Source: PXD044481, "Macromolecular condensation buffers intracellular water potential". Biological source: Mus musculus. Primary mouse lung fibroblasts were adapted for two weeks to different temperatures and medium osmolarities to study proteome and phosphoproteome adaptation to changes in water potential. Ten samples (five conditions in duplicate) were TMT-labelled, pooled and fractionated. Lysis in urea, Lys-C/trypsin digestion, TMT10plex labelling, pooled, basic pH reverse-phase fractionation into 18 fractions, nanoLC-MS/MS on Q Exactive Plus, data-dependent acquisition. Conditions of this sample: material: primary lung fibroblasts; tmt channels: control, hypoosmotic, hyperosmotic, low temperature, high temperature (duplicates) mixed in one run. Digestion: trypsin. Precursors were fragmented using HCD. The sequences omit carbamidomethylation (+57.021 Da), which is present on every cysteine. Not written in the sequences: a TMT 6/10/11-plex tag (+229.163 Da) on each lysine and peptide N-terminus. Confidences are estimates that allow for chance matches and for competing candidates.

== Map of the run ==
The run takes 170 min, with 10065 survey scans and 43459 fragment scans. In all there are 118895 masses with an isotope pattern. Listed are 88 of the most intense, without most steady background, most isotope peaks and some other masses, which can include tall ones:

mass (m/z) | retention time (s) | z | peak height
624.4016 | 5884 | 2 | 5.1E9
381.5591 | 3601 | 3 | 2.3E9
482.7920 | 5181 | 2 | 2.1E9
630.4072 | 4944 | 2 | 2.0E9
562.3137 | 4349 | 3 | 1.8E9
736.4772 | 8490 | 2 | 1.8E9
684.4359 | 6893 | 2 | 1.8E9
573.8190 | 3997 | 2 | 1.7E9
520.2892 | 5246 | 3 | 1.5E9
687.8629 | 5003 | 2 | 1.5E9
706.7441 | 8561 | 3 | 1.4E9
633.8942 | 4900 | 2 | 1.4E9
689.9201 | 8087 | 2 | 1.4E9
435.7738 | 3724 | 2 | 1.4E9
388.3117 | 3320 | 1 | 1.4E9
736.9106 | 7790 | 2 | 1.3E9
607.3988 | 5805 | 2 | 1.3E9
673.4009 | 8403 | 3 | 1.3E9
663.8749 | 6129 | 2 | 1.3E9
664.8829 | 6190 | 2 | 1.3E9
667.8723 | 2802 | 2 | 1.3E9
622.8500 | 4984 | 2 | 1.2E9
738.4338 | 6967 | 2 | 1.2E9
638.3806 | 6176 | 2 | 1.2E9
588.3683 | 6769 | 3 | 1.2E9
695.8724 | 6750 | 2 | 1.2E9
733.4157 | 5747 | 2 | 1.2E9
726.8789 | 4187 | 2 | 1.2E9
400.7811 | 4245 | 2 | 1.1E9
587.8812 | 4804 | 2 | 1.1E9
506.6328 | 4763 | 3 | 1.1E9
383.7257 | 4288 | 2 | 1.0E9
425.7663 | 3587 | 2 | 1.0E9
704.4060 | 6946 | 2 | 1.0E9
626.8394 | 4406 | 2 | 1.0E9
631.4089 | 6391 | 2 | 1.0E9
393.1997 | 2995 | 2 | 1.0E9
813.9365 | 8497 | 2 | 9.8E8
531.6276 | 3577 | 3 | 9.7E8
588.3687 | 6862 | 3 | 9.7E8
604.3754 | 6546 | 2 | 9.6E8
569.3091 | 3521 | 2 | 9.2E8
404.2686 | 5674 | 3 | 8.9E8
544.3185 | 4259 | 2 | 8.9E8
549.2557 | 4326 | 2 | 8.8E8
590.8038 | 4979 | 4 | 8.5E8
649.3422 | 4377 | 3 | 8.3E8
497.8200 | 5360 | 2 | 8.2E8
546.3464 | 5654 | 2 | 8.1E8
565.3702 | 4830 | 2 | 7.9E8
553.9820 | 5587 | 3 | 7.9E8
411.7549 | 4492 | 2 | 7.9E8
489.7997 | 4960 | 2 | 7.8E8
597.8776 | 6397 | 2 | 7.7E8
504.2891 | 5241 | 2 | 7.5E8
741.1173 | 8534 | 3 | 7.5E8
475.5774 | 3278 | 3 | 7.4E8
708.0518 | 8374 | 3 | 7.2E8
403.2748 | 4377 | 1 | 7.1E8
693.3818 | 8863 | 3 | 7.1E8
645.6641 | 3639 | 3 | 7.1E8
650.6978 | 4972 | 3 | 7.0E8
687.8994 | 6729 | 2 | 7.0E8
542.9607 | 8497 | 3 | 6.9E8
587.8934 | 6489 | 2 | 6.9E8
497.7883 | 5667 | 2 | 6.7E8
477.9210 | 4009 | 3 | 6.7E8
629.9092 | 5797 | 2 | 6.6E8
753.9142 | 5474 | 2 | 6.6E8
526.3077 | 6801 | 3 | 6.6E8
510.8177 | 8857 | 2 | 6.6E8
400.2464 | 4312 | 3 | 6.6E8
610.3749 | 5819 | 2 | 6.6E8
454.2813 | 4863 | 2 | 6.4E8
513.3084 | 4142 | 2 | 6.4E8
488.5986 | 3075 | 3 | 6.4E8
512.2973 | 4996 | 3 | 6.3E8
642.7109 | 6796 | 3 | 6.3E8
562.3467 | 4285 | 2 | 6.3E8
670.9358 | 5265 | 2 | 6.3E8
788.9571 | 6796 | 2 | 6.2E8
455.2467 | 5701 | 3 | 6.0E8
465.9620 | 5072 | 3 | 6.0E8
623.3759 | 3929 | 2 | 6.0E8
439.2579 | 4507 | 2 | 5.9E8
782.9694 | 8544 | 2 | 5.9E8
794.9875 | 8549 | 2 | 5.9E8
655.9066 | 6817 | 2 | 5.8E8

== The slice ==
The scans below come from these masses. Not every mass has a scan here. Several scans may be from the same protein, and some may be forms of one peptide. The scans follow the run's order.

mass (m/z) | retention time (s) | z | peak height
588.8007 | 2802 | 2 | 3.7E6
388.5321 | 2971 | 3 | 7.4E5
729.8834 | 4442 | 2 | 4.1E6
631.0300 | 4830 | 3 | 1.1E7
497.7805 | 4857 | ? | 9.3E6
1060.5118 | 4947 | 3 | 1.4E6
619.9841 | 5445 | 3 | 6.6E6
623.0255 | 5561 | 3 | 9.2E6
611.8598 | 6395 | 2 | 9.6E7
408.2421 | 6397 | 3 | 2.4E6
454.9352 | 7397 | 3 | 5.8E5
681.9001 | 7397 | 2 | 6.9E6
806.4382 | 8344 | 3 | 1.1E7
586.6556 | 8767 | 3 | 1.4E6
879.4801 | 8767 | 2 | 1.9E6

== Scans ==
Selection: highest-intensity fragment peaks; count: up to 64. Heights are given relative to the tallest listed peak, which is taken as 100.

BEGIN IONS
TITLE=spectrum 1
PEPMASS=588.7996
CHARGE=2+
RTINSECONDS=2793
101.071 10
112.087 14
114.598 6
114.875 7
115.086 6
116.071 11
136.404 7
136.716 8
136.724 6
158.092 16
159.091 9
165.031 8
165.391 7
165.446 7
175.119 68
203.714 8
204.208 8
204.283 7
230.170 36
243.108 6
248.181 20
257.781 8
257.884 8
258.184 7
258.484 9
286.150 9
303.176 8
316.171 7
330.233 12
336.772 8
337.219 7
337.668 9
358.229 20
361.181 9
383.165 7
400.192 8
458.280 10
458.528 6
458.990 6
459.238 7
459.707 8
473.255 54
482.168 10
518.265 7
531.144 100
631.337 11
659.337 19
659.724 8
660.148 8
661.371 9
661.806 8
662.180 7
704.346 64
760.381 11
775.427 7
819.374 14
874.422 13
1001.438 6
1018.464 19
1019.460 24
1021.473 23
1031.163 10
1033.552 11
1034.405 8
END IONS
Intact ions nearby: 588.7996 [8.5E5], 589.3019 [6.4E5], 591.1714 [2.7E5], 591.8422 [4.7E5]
Top hit: QDWTNQR [99%]
Source protein: ER membrane protein complex subunit 9 (Emc9, Q9DB76)
Peak assignments:
mz,ion
101.071,Imm-Q
112.087,Imm-R-NH3
158.092,y1-NH3
159.091,Imm-W
175.119,y1
230.170,whole tag
286.150,y2-NH3
303.176,y2
330.233,a1
358.229,b1
400.192,y3-NH3
473.255,b2
518.265,y4
631.337,a3
659.337,b3
704.346,y5
760.381,b4
819.374,y6
874.422,b5

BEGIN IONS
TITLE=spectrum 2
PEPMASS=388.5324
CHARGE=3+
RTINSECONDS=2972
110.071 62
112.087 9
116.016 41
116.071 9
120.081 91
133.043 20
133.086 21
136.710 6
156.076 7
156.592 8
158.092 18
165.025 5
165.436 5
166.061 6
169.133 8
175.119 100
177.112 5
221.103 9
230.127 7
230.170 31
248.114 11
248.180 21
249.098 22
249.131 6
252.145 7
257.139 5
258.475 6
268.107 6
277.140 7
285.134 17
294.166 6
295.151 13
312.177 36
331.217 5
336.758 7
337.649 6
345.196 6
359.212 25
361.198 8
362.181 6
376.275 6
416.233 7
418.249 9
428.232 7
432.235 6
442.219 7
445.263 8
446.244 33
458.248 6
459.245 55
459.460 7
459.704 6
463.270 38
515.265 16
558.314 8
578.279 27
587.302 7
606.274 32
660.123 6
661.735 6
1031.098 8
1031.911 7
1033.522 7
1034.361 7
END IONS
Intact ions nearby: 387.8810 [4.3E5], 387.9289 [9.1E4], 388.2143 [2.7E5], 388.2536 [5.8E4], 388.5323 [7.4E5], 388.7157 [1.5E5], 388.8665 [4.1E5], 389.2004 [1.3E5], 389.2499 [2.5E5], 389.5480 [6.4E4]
Top hit: ESCVFHR [99%]
Source protein: Carboxy-terminal domain RNA polymerase II polypeptide A small phosphatase 1 (Ctdsp1, P58466) (or a close relative)
Peak assignments:
mz,ion
110.071,Imm-H
112.087,Imm-R-NH3
120.081,Imm-F
133.043,Imm-C(cam)
156.592,y2 2+
158.092,y1-NH3
175.119,y1
230.127,y3 2+
230.170,whole tag
257.139,FH-CO internal
285.134,FH internal
294.166,y2-H2O
295.151,y2-NH3
312.177,y2
331.217,a1
359.212,b1
418.249,a2
428.232,b2-H2O
442.219,y3-NH3
446.244,b2
459.245,y3
558.314,y4
578.279,a3
606.274,b3

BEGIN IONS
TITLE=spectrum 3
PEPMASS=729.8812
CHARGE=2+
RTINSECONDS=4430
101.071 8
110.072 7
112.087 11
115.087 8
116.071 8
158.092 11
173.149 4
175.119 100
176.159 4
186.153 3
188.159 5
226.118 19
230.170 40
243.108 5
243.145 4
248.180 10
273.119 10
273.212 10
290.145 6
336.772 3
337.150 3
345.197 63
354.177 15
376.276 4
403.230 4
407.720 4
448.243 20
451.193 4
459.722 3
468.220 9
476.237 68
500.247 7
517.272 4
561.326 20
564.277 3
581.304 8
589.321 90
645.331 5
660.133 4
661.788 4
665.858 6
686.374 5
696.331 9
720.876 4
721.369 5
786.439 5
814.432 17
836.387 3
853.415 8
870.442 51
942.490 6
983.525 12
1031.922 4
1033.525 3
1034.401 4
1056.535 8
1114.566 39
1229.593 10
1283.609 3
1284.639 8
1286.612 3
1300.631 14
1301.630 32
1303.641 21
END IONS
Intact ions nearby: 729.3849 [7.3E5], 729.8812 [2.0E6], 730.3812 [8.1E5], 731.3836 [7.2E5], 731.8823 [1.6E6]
Top hit: DMLPQQNIDR [99%]
Source protein: Stimulator of interferon genes protein (Sting1, Q3TBT3)
Peak assignments:
mz,ion
101.071,Imm-Q
112.087,Imm-R-NH3
158.092,y1-NH3
175.119,y1
226.118,PQ internal
230.170,whole tag
243.108,QN internal
273.119,y2-NH3
290.145,y2
345.197,b1
354.177,PQQ internal
403.230,y3
448.243,a2
468.220,PQQN internal
476.237,b2
500.247,y4-NH3
517.272,y4
561.326,a3
581.304,PQQNI internal
589.321,b3
645.331,y5
686.374,b4
696.331,PQQNID internal
720.876,precursor-H2O 2+
721.369,precursor-NH3 2+
786.439,a5
814.432,b5
853.415,y7-NH3
870.442,y7
942.490,b6
983.525,y8
1056.535,b7
1114.566,y9
1284.639,b9

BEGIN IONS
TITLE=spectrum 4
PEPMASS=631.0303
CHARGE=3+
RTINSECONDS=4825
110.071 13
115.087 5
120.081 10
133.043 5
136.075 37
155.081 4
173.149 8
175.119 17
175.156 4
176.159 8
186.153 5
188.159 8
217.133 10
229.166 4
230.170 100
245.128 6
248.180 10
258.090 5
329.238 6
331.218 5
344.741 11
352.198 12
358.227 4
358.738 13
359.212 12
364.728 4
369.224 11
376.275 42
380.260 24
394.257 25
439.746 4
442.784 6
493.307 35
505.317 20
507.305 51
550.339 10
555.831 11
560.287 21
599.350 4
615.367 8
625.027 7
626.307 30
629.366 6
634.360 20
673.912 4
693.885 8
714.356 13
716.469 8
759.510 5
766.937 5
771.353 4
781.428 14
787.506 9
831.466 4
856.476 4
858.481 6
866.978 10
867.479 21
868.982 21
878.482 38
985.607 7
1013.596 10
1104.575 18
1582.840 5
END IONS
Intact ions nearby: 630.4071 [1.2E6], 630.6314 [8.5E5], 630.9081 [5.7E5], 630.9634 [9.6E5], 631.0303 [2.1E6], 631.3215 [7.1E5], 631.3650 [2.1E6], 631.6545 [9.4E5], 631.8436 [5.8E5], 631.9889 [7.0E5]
Top hit: EKAPEPFEEK [99%]
Source protein: Large ribosomal subunit protein uL2m (Mrpl2, Q9D773)
Peak assignments:
mz,ion
120.081,Imm-F
230.170,whole tag
331.218,a1
358.738,b2 2+
359.212,b1
376.275,y1
394.257,b3 2+
439.746,y5 2+
442.784,b4 2+
505.317,y2
507.305,b5 2+
555.831,b6 2+
625.027,precursor-H2O 3+
629.366,b7 2+
634.360,y3
693.885,b8 2+
716.469,b2
759.510,a3
766.937,y9 2+
781.428,y4
787.506,b3
878.482,y5
985.607,a5
1013.596,b5
1104.575,y7

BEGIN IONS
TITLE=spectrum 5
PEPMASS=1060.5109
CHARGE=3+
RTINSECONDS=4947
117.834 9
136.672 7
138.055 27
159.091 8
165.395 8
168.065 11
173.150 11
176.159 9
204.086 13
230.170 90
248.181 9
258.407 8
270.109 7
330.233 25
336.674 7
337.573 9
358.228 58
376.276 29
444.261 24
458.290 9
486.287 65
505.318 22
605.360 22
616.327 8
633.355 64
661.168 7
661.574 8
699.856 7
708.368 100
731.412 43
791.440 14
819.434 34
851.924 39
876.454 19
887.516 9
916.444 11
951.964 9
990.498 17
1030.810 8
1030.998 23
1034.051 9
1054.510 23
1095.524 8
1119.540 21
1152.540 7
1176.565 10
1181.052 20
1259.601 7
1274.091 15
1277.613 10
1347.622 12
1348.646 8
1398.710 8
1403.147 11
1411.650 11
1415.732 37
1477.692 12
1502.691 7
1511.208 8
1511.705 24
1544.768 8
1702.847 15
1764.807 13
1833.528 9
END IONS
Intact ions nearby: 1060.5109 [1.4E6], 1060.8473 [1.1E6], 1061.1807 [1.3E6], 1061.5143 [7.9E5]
Top hit: QQFWGNEGTAEGTEPSQSERPEEK [99%]
Source protein: Lymphocyte-specific protein 1 (Lsp1, P19973)
Peak assignments:
mz,ion
159.091,Imm-W
230.170,whole tag
330.233,a1
358.228,b1
376.276,y1
444.261,y5 2+
458.290,a2
486.287,b2
505.318,y2
605.360,a3
616.327,y8 2+
633.355,b3
699.856,y10-NH3 2+
708.368,y10 2+
731.412,y4
791.440,a4
819.434,b4
851.924,y13 2+
876.454,b5
887.516,y5
916.444,y14 2+
951.964,y15 2+
990.498,b6
1030.998,y17 2+
1054.510,precursor-H2O 3+
1095.524,y18 2+
1119.540,b7
1152.540,y19 2+
1176.565,b8
1181.052,y20 2+
1259.601,b9-H2O
1274.091,y21 2+
1277.613,b9
1347.622,y22 2+
1348.646,b10
1398.710,y10-NH3
1403.147,y23-NH3 2+
1411.650,y23 2+
1415.732,y10
1477.692,b11
1544.768,y11
1702.847,y13
1764.807,b14

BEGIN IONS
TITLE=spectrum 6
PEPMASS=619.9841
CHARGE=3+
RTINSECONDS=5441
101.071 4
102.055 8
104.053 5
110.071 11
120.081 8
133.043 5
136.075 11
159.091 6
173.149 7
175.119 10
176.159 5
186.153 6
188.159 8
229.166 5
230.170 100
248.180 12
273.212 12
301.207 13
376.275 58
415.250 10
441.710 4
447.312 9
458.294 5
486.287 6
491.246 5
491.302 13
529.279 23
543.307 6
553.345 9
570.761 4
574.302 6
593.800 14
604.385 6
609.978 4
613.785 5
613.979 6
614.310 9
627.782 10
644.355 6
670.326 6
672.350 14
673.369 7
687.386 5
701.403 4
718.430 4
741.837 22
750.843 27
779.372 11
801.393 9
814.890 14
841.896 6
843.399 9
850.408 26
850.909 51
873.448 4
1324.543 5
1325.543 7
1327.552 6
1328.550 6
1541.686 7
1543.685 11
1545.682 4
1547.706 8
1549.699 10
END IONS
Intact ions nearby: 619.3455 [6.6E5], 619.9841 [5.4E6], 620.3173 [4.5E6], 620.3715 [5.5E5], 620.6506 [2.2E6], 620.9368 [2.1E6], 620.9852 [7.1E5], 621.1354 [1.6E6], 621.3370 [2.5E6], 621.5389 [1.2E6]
Top hit: not identified

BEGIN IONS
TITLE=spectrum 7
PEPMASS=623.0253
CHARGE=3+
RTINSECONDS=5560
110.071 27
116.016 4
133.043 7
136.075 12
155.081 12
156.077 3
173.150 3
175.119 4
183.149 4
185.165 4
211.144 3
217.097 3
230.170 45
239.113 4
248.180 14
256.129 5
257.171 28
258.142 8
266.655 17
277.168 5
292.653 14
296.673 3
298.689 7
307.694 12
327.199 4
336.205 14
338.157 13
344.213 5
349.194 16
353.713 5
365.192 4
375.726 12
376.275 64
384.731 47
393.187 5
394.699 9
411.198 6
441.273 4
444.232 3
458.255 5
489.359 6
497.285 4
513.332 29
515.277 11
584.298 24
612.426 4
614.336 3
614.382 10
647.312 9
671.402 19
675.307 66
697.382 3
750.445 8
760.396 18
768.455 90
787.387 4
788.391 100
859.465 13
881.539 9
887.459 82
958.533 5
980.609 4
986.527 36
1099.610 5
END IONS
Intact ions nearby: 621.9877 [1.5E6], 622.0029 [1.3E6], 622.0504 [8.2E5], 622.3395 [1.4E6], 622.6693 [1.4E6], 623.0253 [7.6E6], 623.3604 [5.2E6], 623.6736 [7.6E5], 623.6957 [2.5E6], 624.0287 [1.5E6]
Top hit: NNGCLVVLPGTHK [99%]
Source protein: Phytanoyl-CoA dioxygenase, peroxisomal (Phyh, O35386)
Peak assignments:
mz,ion
110.071,Imm-H
133.043,Imm-C(cam)
155.081,PG internal
183.149,LP-CO internal
211.144,LP internal
230.170,whole tag
239.113,TH internal
256.129,PGT internal
257.171,y2 2+
298.689,y3-H2O 2+
307.694,y3 2+
327.199,y4-H2O 2+
336.205,y4 2+
344.213,b1
375.726,y5-H2O 2+
376.275,y1
384.731,y5 2+
393.187,PGTH internal
441.273,y6 2+
458.255,b2
513.332,y2
515.277,b3
614.382,y3
647.312,a4
671.402,y4
675.307,b4
750.445,y5-H2O
760.396,a5
768.455,y5
788.391,b5
859.465,a6
881.539,y6
887.459,b6
958.533,a7
980.609,y7
986.527,b7
1099.610,b8

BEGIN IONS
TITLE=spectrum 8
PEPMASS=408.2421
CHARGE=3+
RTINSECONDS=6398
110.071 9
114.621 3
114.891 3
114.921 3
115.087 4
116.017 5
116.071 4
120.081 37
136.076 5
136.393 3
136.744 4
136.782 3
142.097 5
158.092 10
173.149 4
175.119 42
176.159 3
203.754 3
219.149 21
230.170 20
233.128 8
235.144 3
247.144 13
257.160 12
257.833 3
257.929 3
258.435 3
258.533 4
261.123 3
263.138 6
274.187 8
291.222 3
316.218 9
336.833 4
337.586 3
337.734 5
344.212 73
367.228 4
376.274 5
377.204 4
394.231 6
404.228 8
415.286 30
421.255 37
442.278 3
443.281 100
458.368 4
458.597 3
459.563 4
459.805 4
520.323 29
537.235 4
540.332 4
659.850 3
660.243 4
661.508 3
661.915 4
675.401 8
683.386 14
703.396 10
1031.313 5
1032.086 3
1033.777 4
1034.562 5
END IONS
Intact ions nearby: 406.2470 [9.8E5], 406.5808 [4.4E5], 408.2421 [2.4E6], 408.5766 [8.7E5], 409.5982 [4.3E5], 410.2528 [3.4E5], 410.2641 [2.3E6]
Top hit: NVPYVFVR [99%]
Source protein: NHP2-like protein 1 (Snu13, Q9D0T1)
Peak assignments:
mz,ion
120.081,Imm-F
136.076,Imm-Y
158.092,y1-NH3
175.119,y1
219.149,VF-CO internal
230.170,whole tag
233.128,PY-CO internal
235.144,YV-CO internal
247.144,VF internal
257.160,y2-NH3
261.123,PY internal
263.138,YV internal
274.187,y2
316.218,a1
344.212,b1
404.228,y3-NH3
415.286,a2
421.255,y3
443.281,b2
520.323,y4
540.332,b3
675.401,a4
683.386,y5
703.396,b4

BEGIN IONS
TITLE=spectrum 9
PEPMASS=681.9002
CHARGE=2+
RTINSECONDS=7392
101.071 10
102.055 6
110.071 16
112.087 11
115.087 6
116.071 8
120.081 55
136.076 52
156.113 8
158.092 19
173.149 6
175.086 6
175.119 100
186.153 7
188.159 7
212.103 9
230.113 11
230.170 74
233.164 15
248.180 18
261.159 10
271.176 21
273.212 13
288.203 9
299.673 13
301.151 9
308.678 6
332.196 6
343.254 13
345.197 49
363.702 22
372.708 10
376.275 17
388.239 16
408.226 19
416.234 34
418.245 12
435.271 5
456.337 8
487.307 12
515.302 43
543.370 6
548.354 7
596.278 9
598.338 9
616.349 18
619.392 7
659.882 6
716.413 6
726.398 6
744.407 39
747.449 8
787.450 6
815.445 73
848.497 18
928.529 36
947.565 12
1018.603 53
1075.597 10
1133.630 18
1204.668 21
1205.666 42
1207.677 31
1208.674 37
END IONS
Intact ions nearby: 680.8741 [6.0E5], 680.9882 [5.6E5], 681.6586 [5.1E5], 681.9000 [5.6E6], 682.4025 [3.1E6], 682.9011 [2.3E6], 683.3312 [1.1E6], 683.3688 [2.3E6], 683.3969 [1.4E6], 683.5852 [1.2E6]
Top hit: DAVTQALFLR [99%]
Source protein: WD repeat-containing protein 3 (Wdr3, Q8BHB4)
Peak assignments:
mz,ion
101.071,Imm-Q
112.087,Imm-R-NH3
120.081,Imm-F
158.092,y1-NH3
175.119,y1
212.103,TQ-H2O internal
230.113,TQ internal
230.170,whole tag
233.164,LF-CO internal
261.159,LF internal
271.176,y2-NH3
288.203,y2
301.151,TQA internal
332.196,ALF internal
345.197,b1
388.239,a2
416.234,b2
418.245,y3-NH3
435.271,y3
487.307,a3
515.302,b3
548.354,y4
598.338,b4-H2O
616.349,b4
619.392,y5
716.413,a5
726.398,b5-H2O
744.407,b5
747.449,y6
787.450,a6
815.445,b6
848.497,y7
928.529,b7
947.565,y8
1018.603,y9
1075.597,b8

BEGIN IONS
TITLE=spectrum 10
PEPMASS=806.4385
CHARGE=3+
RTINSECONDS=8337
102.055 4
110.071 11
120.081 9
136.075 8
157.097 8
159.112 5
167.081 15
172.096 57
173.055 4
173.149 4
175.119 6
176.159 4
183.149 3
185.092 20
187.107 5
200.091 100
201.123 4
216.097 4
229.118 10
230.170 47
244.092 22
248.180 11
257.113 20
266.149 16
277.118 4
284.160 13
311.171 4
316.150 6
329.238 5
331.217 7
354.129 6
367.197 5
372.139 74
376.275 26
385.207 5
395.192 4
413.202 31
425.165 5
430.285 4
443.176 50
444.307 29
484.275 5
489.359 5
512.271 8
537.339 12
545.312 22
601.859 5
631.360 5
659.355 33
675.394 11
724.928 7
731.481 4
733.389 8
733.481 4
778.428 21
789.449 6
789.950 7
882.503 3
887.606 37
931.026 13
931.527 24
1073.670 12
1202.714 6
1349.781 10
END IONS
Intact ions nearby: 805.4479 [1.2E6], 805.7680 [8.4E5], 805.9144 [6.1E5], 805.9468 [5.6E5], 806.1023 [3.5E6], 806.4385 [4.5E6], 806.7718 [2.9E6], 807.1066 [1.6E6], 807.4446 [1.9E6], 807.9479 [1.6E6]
Top hit: not identified

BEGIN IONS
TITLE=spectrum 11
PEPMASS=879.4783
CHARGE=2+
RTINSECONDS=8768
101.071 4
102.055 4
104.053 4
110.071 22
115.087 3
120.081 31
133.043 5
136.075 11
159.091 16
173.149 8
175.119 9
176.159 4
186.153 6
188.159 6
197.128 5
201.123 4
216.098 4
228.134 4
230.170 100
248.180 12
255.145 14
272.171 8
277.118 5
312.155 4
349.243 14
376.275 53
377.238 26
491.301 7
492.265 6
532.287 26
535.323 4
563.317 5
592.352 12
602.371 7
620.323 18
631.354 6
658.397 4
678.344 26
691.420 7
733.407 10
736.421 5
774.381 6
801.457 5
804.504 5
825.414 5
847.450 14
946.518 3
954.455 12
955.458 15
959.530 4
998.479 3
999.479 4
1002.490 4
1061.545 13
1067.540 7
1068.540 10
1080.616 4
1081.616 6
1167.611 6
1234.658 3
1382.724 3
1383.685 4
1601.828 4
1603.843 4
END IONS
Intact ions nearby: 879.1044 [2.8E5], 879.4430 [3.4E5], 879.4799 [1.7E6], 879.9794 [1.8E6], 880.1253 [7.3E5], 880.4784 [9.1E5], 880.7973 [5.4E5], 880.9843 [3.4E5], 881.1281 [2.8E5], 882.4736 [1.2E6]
Top hit: FWDFELVTDK [99%]
Source protein: WD repeat-containing protein 3 (Wdr3, Q8BHB4)
Peak assignments:
mz,ion
102.055,Imm-E
120.081,Imm-F
159.091,Imm-W
230.170,whole tag
349.243,a1
376.275,y1
377.238,b1
491.301,y2
535.323,a2
563.317,b2
592.352,y3
678.344,b3
691.420,y4
804.504,y5
825.414,b4
954.455,b5
1067.540,b6
1080.616,y7

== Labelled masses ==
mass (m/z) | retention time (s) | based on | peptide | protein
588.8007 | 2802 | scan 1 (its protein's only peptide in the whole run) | QDWTNQR | Emc9 (rests on one peptide)
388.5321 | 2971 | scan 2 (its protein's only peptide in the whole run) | ESCVFHR | Ctdsp1 (or a close relative) (rests on one peptide)
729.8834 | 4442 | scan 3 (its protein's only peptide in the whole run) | DMLPQQNIDR | Sting1 (rests on one peptide)
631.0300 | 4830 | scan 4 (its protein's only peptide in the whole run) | EKAPEPFEEK | Mrpl2 (rests on one peptide)
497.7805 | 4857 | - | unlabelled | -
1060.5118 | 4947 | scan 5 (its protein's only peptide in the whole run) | QQFWGNEGTAEGTEPSQSERPEEK | Lsp1 (rests on one peptide)
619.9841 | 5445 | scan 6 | unlabelled | -
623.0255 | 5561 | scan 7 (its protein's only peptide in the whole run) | NNGCLVVLPGTHK | Phyh (rests on one peptide)
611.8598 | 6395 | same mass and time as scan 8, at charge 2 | NVPYVFVR | Snu13
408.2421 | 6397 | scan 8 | NVPYVFVR | Snu13
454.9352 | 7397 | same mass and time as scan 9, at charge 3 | DAVTQALFLR | Wdr3
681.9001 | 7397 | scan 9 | DAVTQALFLR | Wdr3
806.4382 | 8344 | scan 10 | unlabelled | -
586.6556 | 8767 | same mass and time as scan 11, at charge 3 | FWDFELVTDK | Wdr3
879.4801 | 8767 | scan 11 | FWDFELVTDK | Wdr3

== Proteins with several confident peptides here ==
- Scans 9 and 11: 2 peptides of WD repeat-containing protein 3 (Wdr3, Q8BHB4). These scans cover residues 150-159 and 521-530 of its 942 residues.